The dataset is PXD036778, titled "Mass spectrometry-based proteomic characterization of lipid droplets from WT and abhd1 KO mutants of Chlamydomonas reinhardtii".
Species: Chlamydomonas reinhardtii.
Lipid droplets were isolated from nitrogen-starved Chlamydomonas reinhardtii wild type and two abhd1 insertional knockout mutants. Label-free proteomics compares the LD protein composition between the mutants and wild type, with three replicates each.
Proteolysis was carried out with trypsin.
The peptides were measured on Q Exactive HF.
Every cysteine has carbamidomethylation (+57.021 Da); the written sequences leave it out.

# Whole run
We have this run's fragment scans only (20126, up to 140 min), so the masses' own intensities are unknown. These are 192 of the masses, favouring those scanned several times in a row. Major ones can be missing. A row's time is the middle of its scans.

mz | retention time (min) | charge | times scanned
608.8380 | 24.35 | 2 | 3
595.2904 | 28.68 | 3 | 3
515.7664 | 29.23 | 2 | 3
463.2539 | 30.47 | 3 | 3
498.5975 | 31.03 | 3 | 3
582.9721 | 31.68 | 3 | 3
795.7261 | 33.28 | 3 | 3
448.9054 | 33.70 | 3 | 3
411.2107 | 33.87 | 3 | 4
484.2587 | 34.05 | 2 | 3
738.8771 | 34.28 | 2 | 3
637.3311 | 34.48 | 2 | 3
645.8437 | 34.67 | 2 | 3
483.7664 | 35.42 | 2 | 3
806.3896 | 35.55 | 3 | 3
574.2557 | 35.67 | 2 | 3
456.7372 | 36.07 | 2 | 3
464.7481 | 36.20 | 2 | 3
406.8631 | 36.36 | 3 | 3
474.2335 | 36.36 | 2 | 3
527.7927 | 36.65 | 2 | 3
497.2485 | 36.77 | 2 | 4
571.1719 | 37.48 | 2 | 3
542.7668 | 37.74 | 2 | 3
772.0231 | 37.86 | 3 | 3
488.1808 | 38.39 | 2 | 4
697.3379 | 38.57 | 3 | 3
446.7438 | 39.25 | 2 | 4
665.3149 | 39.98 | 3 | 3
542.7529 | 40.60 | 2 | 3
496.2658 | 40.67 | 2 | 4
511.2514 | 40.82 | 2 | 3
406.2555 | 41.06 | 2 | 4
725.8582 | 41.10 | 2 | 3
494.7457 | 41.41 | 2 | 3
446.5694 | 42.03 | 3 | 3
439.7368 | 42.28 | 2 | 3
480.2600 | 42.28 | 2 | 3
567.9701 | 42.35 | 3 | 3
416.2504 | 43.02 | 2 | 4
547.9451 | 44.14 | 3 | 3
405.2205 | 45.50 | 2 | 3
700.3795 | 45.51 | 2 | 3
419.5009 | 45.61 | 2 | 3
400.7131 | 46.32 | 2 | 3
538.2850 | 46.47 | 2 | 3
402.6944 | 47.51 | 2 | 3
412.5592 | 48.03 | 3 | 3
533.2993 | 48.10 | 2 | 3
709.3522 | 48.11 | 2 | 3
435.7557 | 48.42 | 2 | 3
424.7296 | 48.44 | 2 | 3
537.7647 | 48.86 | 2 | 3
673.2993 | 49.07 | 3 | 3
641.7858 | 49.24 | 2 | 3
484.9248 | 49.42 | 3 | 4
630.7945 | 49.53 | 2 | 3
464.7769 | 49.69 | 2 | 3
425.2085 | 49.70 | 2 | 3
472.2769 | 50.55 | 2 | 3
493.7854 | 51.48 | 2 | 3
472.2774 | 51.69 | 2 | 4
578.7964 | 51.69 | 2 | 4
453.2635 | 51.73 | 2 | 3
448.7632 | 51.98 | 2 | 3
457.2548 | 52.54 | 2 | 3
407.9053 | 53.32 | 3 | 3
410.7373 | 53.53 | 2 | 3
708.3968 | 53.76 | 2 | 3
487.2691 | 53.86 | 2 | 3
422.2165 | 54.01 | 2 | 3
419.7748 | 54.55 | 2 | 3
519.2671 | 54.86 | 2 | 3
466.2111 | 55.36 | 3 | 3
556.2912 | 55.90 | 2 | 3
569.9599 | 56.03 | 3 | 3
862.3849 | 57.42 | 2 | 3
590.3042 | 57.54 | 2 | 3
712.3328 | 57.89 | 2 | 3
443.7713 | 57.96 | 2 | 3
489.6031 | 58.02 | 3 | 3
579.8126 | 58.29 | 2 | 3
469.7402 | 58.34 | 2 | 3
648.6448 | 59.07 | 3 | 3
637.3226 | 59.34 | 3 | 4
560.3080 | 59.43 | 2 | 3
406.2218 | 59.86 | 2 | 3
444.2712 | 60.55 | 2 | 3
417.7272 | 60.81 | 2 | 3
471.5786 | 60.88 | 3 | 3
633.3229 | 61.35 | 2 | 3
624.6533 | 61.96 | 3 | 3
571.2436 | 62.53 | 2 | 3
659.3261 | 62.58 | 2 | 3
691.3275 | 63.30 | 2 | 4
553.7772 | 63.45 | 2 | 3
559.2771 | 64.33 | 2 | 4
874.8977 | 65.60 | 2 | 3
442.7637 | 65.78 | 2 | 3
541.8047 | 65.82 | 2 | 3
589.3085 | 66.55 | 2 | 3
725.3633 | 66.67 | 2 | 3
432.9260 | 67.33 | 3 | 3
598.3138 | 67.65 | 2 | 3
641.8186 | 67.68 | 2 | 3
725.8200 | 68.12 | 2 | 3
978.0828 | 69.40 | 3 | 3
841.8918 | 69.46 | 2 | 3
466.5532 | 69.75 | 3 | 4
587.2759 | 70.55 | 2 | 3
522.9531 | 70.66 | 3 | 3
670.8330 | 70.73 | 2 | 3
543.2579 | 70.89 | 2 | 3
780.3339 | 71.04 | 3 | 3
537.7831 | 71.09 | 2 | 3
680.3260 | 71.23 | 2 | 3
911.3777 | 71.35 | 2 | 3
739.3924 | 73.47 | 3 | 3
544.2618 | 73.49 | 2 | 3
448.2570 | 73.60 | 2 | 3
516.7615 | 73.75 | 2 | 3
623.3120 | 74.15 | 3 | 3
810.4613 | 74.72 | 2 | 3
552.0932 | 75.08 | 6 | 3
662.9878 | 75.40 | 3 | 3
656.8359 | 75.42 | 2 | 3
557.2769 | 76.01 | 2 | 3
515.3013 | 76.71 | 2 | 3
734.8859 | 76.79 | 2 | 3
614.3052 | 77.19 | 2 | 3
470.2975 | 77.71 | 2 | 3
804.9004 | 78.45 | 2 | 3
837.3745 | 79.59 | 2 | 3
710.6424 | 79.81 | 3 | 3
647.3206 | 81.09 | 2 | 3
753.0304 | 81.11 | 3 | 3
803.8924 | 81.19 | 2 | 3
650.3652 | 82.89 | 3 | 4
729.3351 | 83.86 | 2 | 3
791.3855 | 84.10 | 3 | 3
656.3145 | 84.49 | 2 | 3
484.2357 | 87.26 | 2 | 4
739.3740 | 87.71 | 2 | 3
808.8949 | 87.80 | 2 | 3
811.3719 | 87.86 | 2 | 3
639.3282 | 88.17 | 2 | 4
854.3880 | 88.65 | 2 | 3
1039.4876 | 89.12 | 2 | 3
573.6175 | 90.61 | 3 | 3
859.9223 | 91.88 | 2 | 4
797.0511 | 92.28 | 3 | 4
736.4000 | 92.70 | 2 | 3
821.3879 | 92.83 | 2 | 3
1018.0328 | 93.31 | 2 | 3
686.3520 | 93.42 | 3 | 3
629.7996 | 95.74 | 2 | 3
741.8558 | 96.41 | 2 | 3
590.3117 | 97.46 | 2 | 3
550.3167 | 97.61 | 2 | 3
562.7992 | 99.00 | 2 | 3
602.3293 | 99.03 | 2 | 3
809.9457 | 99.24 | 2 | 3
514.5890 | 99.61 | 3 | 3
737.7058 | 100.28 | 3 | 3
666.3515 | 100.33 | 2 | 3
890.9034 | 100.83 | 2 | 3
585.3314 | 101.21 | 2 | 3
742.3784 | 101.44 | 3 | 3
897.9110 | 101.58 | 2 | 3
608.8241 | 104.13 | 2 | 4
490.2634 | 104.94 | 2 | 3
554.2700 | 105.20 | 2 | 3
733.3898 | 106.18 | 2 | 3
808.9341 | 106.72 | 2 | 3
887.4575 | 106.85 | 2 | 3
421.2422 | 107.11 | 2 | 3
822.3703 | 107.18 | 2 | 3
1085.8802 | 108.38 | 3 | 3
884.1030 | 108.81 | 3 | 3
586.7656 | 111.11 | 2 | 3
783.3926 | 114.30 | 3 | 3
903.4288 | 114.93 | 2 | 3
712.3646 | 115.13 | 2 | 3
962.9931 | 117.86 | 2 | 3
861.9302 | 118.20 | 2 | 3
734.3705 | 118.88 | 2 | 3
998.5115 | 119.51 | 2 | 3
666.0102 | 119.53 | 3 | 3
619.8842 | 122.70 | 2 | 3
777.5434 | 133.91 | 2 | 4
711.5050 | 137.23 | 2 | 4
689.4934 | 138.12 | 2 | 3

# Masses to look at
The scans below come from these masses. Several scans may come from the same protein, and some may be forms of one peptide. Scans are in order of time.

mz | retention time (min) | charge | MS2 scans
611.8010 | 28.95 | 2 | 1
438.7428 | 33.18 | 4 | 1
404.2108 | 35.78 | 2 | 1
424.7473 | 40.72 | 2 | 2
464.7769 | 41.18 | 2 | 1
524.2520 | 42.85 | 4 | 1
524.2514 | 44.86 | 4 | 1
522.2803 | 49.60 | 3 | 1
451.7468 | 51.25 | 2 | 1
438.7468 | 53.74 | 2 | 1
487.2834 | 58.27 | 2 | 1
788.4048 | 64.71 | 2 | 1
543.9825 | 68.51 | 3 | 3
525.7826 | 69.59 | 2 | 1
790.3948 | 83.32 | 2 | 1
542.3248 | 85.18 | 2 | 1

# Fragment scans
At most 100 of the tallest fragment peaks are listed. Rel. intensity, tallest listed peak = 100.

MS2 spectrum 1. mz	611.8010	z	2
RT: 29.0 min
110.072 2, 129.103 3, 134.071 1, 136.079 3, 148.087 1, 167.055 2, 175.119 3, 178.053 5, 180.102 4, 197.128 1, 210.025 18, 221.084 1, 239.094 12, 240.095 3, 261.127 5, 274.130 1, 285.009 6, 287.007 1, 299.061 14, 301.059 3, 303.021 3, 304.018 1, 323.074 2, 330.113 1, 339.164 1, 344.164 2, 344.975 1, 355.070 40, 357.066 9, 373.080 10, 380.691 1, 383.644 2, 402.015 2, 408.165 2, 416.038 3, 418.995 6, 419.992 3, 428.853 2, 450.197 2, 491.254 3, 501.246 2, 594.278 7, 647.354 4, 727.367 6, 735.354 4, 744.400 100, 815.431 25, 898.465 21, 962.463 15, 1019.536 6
Rank 1: LM(ox)M(ox)APGVSASAR
ID confidence: 0.99
Fragment ions:
  175.119 y1
  197.128 b2-CH4SO
  261.127 b2
  344.164 b3-CH4SO
  408.165 b3
  491.254 y5
  647.354 y7
  727.367 y8-NH3
  744.400 y8
  815.431 y9
  962.463 y10

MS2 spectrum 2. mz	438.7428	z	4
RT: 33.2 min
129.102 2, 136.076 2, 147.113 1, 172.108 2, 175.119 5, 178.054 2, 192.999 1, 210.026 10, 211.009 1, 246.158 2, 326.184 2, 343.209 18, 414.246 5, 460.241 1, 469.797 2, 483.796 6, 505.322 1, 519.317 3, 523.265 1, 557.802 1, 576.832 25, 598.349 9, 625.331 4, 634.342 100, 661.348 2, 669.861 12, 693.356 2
Rank 1: GRVVVRVAEADDAAPAR
ID confidence: 0.99
Fragment ions:
  172.108 y3²⁺
  175.119 y1
  246.158 y2
  326.184 y3-NH3
  343.209 y3
  414.246 y4
  483.796 b9²⁺
  519.317 b10²⁺
  576.832 b11²⁺
  625.331 b12-H2O²⁺
  634.342 b12²⁺
  661.348 b13-NH3²⁺
  669.861 b13²⁺

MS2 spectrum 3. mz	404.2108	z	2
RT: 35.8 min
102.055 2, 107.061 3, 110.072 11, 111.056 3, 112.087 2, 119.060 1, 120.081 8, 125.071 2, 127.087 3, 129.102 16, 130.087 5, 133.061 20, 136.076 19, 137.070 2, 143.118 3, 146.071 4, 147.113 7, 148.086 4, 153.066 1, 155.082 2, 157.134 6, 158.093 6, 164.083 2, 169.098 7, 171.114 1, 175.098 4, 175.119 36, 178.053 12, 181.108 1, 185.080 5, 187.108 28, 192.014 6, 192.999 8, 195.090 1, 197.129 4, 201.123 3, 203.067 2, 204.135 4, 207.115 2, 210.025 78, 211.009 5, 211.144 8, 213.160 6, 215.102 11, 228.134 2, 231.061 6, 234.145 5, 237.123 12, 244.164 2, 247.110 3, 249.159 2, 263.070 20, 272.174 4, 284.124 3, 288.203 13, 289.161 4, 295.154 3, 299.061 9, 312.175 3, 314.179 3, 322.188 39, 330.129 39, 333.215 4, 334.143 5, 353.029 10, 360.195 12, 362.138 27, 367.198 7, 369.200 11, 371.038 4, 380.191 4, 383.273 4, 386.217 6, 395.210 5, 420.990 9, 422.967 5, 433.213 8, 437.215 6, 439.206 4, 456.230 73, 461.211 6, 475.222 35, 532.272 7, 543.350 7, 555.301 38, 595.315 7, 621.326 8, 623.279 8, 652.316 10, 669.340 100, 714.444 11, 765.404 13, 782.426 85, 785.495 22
Rank 1: unidentified
Some peaks fit a peptide that may have been co-isolated: VDDVINVSGHR [z=3] - y1 175.119, b2 215.102, b3 330.129, y3 369.200, y4 456.230, y5 555.301, y6 669.340, y7 782.426

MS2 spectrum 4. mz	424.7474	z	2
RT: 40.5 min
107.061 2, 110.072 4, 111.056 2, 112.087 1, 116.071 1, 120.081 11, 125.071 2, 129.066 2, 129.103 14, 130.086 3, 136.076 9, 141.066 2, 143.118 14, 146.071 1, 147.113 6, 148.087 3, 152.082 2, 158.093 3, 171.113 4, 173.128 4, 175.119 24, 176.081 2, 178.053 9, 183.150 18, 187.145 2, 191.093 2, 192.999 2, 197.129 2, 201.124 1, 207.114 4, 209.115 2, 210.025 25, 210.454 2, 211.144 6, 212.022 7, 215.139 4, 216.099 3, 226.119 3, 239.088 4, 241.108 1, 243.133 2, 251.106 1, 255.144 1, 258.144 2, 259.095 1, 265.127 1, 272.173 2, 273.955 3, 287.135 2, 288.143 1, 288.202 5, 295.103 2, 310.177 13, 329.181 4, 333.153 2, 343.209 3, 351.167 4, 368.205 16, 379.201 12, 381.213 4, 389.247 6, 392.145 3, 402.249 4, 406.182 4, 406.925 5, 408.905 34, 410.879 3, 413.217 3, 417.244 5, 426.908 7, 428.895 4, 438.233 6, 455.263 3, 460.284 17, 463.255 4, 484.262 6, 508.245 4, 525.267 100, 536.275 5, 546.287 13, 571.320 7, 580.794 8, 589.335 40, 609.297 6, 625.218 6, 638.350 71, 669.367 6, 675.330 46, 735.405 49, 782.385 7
Rank 1: LPISGAYK
ID confidence: 0.99
Fragment ions:
  129.103 y1-H2O
  130.086 y1-NH3
  136.076 immonium Y
  147.113 y1
  183.150 a2
  211.144 b2
  216.099 int. SGA
  258.144 int. ISG
  310.177 y2
  329.181 int. ISGA
  368.205 y7²⁺
  381.213 y3
  438.233 y4
  508.245 y5-NH3
  525.267 y5
  638.350 y6
  735.405 y7

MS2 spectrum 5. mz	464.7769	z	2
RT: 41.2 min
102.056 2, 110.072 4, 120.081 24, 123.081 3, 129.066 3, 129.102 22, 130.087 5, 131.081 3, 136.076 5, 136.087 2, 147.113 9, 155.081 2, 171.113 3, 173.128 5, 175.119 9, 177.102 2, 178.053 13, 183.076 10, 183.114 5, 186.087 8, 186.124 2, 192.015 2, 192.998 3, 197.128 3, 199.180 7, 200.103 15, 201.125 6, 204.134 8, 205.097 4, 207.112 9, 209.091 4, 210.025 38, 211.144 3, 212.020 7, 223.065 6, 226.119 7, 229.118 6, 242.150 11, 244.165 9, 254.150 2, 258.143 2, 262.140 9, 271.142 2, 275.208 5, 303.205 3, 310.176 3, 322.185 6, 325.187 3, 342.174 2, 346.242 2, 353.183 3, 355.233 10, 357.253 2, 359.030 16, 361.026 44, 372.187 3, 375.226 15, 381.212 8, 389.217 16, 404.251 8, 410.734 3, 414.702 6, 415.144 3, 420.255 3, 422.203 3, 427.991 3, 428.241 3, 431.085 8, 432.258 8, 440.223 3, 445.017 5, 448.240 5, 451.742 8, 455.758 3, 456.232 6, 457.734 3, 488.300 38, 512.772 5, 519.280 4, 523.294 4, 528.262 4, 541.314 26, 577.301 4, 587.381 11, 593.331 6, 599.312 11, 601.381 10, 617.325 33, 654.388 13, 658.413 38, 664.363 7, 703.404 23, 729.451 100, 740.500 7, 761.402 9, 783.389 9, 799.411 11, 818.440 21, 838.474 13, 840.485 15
Rank 1: AQAAVLLDK
ID confidence: 0.99
Fragment ions:
  129.102 y1-H2O
  130.087 y1-NH3
  147.113 y1
  183.076 b2-NH3
  200.103 b2
  242.150 int. AAV
  262.140 y2
  271.142 b3
  342.174 b4
  355.233 int. AAVL
  375.226 y3
  420.255 y8-H2O²⁺
  488.300 y4
  587.381 y5
  658.413 y6
  729.451 y7
  840.485 y8-NH3

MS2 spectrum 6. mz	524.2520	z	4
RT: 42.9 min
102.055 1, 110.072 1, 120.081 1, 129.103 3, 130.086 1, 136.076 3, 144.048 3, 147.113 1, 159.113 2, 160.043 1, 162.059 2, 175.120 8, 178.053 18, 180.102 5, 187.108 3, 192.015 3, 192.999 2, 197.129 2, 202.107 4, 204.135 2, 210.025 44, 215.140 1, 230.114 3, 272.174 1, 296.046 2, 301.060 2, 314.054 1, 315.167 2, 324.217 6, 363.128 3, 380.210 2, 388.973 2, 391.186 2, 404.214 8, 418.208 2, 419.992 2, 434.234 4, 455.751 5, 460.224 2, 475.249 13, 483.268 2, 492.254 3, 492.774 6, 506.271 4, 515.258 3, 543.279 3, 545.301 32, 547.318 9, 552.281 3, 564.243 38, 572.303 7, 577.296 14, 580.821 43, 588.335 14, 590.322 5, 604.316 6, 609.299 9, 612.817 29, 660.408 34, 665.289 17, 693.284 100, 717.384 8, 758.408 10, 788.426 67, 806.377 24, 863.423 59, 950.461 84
Rank 1: ERYDEIANEM(ox)RHM(ox)LVR
ID confidence: 0.90
Fragment ions:
  102.055 a1
  110.072 immonium H
  136.076 immonium Y
  175.120 y1
  543.279 y8-H2O²⁺
  552.281 y8²⁺
  564.243 b4
  577.296 y9-CH4SO²⁺
  609.299 y9²⁺
  665.289 a5
  693.284 b5
  806.377 b6

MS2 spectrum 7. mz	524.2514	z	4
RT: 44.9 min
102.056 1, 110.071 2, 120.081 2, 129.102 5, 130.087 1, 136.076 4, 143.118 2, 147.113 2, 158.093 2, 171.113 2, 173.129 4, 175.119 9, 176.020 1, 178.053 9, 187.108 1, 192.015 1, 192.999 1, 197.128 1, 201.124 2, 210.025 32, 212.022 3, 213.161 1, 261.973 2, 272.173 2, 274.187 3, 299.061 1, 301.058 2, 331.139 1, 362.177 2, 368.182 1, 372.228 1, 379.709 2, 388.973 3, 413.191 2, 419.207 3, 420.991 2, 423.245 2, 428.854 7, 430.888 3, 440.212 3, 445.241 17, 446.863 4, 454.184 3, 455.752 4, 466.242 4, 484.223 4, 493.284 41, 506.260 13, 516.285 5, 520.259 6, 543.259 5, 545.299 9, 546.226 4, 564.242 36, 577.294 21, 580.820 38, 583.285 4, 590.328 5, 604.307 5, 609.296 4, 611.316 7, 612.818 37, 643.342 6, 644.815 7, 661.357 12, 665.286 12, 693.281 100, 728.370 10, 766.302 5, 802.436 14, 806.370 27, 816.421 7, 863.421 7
Same precursor as scan 6, but 2 min later. The peaks in common include scan 6's b4, b5, b6, y1 and y9²⁺.
Rank 1: ERYDEIANEM(ox)RHM(ox)LVR
ID confidence: 0.90
Fragment ions:
  102.056 a1
  110.071 immonium H
  136.076 immonium Y
  158.093 y1-NH3
  175.119 y1
  274.187 y2
  546.226 b4-H2O
  564.242 b4
  577.294 y9-CH4SO²⁺
  609.296 y9²⁺
  612.818 y10-CH4SO²⁺
  644.815 y10²⁺
  665.286 a5
  693.281 b5
  806.370 b6

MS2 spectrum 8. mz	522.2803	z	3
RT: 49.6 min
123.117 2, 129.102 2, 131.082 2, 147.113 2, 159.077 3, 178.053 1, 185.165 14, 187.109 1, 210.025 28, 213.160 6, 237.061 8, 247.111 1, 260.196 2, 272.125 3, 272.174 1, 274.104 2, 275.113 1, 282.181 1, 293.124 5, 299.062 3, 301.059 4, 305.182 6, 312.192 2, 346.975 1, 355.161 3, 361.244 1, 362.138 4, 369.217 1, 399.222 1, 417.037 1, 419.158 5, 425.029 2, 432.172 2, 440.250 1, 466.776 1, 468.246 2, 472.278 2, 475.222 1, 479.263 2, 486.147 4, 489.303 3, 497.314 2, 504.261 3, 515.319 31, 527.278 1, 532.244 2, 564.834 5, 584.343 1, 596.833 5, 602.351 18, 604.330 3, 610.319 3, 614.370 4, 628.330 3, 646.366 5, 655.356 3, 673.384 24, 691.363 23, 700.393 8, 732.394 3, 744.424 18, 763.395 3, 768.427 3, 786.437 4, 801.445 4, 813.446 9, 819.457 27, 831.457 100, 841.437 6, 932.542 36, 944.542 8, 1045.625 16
Rank 1: TGDVM(ox)ILKSDQTLK
ID confidence: 0.99
Fragment ions:
  129.102 y1-H2O
  131.082 a2
  147.113 y1
  159.077 b2
  260.196 y2
  272.125 int. GDV
  274.104 b3
  355.161 b4-H2O
  361.244 y3
  362.138 int. DVM(ox)
  419.158 int. GDVM(ox)
  432.172 int. SDQT
  466.776 y8²⁺
  472.278 y4-NH3
  475.222 int. DVM(ox)I
  489.303 y4
  564.834 y10-CH4SO²⁺
  596.833 y10²⁺
  604.330 y5
  614.370 y11-CH4SO²⁺
  646.366 y11²⁺
  691.363 y6
  700.393 y13-CH4SO²⁺
  732.394 y13²⁺
  801.445 y7-H2O
  819.457 y7
  932.542 y8
  1045.625 y9
Probable second peptide in the scan: VLSAASPLTGK [z=2] - b2 213.160, y3 305.182, y5 515.319, y6 602.351, y7 673.384, y8 744.424, y9 831.457, y10 944.542

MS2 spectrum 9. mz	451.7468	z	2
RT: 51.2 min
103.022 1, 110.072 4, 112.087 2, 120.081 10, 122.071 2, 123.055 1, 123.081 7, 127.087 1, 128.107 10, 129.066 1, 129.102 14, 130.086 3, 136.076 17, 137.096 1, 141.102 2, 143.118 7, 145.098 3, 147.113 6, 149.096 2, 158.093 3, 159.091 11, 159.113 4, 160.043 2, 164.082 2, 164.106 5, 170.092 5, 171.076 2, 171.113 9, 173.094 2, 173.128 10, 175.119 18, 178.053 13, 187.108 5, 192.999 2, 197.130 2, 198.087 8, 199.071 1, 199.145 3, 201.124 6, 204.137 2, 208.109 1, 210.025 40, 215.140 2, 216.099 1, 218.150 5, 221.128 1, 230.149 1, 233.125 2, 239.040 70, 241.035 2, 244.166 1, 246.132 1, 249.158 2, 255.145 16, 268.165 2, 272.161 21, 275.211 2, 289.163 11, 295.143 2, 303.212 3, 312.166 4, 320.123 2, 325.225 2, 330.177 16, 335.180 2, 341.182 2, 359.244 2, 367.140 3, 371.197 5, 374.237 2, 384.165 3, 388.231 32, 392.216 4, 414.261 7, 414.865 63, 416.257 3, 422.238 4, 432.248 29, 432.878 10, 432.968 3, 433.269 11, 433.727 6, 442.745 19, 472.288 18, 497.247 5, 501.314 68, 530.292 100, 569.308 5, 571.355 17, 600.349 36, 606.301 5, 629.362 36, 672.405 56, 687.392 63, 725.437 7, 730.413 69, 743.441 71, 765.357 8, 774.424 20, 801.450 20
Rank 1: QSWLVNR
ID confidence: 0.99
Fragment ions:
  112.087 immonium R-NH3
  158.093 y1-NH3
  159.091 immonium W
  175.119 y1
  198.087 b2-H2O
  199.071 b2-NH3
  216.099 b2
  289.163 y2
  384.165 b3-H2O
  388.231 y3
  442.745 prec-H2O²⁺
  497.247 b4-H2O
  501.314 y4
  687.392 y5
  774.424 y6

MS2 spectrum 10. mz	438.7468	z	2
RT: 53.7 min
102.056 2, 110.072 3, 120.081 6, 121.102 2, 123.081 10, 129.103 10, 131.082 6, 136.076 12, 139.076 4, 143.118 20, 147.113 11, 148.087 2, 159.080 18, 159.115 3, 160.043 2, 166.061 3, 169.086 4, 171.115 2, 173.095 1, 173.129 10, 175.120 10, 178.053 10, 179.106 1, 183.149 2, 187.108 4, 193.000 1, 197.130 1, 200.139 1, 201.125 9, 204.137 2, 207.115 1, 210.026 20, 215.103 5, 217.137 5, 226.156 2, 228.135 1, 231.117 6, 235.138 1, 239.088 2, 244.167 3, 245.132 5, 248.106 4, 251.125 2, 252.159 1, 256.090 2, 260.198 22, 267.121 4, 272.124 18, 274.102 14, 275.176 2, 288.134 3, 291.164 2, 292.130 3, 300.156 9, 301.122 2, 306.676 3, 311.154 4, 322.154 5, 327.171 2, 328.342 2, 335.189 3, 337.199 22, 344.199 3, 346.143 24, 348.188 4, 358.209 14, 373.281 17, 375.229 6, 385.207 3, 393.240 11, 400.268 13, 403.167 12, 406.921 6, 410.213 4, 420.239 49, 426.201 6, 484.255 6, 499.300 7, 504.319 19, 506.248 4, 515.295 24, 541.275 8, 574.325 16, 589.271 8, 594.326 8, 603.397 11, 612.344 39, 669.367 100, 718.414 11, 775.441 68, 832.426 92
Relative to scan 8, this peptide measures about 688.34 Da lighter. Shared peaks include that scan's b3, y1 and y2.
Rank 1: TGDVMILK
ID confidence: 0.99
Fragment ions:
  129.103 y1-H2O
  131.082 a2
  147.113 y1
  256.090 b3-H2O
  260.198 y2
  274.102 b3
  373.281 y3
  504.319 y4
  603.397 y5
  718.414 y6
  775.441 y7

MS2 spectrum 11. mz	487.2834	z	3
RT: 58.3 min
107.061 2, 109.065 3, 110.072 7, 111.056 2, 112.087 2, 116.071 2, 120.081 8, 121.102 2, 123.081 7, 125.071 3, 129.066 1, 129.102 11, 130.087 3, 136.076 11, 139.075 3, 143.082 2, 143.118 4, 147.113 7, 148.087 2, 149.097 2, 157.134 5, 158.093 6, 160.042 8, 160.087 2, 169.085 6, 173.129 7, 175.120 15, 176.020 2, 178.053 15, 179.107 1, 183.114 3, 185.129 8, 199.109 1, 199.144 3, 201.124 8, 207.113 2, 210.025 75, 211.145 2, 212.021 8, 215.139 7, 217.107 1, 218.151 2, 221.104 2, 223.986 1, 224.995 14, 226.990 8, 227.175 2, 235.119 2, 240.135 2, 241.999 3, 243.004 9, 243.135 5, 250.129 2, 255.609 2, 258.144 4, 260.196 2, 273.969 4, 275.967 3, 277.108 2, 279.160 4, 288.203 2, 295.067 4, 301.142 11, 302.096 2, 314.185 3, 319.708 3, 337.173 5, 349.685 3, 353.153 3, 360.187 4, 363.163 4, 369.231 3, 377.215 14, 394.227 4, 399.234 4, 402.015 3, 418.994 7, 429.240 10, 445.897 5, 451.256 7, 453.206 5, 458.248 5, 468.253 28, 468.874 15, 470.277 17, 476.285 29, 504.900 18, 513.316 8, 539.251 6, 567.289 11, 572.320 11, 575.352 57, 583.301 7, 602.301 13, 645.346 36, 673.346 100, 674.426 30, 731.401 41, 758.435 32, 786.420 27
Rank 1: YRPGQAIVVVTTR
ID confidence: 0.99
Fragment ions:
  112.087 immonium R-NH3
  136.076 immonium Y
  158.093 y1-NH3
  175.120 y1
  337.173 b6²⁺
  360.187 y3-NH3
  377.215 y3
  476.285 y4
  513.316 y10-H2O²⁺
  575.352 y5
  602.301 b5
  645.346 a6
  673.346 b6
  674.426 y6
  758.435 a7
  786.420 b7

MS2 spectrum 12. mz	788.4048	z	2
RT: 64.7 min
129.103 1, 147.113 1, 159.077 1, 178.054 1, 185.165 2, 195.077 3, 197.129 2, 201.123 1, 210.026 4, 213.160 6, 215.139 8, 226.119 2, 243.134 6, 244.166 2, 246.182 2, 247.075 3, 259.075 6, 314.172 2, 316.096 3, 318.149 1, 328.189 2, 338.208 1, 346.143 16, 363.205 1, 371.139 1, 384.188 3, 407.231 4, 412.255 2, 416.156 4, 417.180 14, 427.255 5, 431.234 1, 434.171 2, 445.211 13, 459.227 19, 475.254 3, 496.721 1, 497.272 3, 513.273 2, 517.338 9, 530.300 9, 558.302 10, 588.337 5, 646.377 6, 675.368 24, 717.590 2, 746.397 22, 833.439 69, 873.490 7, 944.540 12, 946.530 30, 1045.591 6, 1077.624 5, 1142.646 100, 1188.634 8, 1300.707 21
Rank 1: QM(ox)GTPTANIETGLVK
ID confidence: 0.99
Fragment ions:
  129.103 y1-H2O
  147.113 y1
  246.182 y2
  259.075 b2-NH3
  316.096 b3-NH3
  384.188 int. PTAN
  416.156 b4-H2O
  434.171 b4
  497.272 int. PTANI
  517.338 y5
  646.377 y6
  944.540 y9
  1045.591 y10
  1142.646 y11
  1300.707 y13

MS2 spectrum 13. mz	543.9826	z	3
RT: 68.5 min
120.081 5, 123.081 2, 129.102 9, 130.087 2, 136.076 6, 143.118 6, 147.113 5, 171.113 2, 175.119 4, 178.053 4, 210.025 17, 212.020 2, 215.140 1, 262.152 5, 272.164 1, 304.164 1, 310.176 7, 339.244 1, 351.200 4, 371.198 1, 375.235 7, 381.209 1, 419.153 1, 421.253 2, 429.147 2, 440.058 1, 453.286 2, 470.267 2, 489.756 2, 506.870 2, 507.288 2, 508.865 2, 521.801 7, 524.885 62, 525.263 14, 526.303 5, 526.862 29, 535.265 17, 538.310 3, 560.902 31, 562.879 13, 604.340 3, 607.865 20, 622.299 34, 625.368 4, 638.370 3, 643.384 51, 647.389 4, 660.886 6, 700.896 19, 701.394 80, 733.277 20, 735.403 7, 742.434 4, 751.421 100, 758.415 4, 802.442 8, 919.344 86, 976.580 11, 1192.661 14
Against scan 4, the neutral mass is about 781.45 Da heavier. Shared peaks include scan 4's y1, y2, y3, y5 and y7.
Rank 1: KTDAPLRLPISGAYK
ID confidence: 0.99
Fragment ions:
  129.102 y1-H2O
  130.087 y1-NH3
  136.076 immonium Y
  147.113 y1
  310.176 y2
  381.209 y3
  525.263 y5
  538.310 prec-NH3³⁺
  607.865 y11²⁺
  625.368 b12²⁺
  643.384 y12²⁺
  660.886 b13²⁺
  700.896 y13²⁺
  735.403 y7
  751.421 y14²⁺

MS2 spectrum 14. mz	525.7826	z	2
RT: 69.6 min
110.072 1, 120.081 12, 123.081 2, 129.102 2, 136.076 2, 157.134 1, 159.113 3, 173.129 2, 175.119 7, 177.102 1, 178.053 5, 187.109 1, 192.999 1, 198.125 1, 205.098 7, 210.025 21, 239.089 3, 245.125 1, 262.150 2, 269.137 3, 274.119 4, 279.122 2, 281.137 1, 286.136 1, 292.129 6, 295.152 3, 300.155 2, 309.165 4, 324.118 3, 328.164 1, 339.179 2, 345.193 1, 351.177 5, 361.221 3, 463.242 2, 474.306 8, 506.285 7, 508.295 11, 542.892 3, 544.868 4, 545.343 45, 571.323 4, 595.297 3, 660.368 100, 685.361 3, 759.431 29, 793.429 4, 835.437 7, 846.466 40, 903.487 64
Rank 1: FGSVDALVSR
ID confidence: 0.99
Fragment ions:
  120.081 immonium F
  159.113 int. SV-CO
  175.119 y1
  177.102 a2
  187.109 int. SV
  205.098 b2
  245.125 y2-NH3
  262.150 y2
  274.119 b3-H2O
  292.129 b3
  300.155 int. DAL
  361.221 y3
  474.306 y4
  545.343 y5
  660.368 y6
  759.431 y7
  846.466 y8
  903.487 y9

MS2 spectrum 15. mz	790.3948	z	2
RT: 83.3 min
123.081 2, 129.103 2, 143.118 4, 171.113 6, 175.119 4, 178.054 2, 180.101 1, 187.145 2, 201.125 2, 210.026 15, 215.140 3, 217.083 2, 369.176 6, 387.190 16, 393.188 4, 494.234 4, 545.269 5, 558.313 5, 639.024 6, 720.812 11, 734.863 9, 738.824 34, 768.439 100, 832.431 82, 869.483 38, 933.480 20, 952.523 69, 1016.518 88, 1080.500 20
Rank 1: GLTDIM(ox)TPLQTAM(ox)R
ID confidence: 0.99
Fragment ions:
  143.118 a2
  171.113 b2
  175.119 y1
  369.176 b4-H2O
  387.190 b4
  393.188 y3
  494.234 y4
  768.439 y7-CH4SO
  832.431 y7
  869.483 y8-CH4SO
  933.480 y8
  1016.518 y9-CH4SO
  1080.500 y9

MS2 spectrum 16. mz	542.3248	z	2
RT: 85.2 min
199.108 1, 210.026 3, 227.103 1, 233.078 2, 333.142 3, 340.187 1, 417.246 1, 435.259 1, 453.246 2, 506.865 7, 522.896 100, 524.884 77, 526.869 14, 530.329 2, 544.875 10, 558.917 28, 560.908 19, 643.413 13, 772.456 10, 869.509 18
Rank 1: ITPELIIER
ID confidence: 0.90
Fragment ions:
  417.246 y3
  435.259 y7²⁺
  530.329 y4
  643.413 y5
  772.456 y6
  869.509 y7

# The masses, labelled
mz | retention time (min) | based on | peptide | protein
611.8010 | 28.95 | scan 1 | LM(ox)M(ox)APGVSASAR | riboflavin kinase (A0A2K3E6B3)
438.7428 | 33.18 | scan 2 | GRVVVRVAEADDAAPAR | Enoyl reductase (ER) domain-containing protein (A0A2K3DQP6)
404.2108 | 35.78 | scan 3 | unknown | -
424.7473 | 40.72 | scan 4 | LPISGAYK | Elongation factor Tu, chloroplastic (A0A2K3D3E1)
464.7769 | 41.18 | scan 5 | AQAAVLLDK | riboflavin kinase (A0A2K3E6B3)
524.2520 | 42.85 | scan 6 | ERYDEIANEM(ox)RHM(ox)LVR | Elongation factor Tu, chloroplastic (A0A2K3D3E1)
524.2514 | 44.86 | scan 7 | ERYDEIANEM(ox)RHM(ox)LVR | Elongation factor Tu, chloroplastic (A0A2K3D3E1)
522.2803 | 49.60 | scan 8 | TGDVM(ox)ILKSDQTLK | Elongation factor Tu, chloroplastic (A0A2K3D3E1)
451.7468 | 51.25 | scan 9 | QSWLVNR | Peptidase M20 dimerisation domain-containing protein (A8IKB4)
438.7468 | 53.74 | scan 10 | TGDVMILK | Elongation factor Tu, chloroplastic (A0A2K3D3E1)
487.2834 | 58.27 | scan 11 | YRPGQAIVVVTTR | Pyruvate kinase (A0A2K3DV78)
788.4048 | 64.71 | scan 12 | QM(ox)GTPTANIETGLVK | riboflavin kinase (A0A2K3E6B3)
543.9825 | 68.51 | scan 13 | KTDAPLRLPISGAYK | Elongation factor Tu, chloroplastic (A0A2K3D3E1)
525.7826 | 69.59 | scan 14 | FGSVDALVSR | riboflavin kinase (A0A2K3E6B3)
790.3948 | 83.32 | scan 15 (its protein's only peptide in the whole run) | GLTDIM(ox)TPLQTAM(ox)R | VWFA domain-containing protein (A0A2K3DGS4) (rests on one peptide)
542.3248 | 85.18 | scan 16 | ITPELIIER | Pyruvate kinase (A0A2K3DV78)

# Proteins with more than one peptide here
- Scans 1, 5, 12 and 14: 4 peptides of riboflavin kinase (CHLRE_01g025250v5, A0A2K3E6B3). These scans cover residues 67-78, 255-269, 354-363 and 382-390 of its 390 residues.
- Scans 4, 6, 7, 8, 10 and 13: 5 peptides of Elongation factor Tu, chloroplastic (CHLRE_12g498600v5, A0A2K3D3E1). These scans cover residues 211-226, 293-307 and 380-393 of its 502 residues.
- Scans 11 and 16: 2 peptides of Pyruvate kinase (CHLRE_03g144847v5, A0A2K3DV78). These scans cover residues 727-735 and 1165-1177 of its 2523 residues.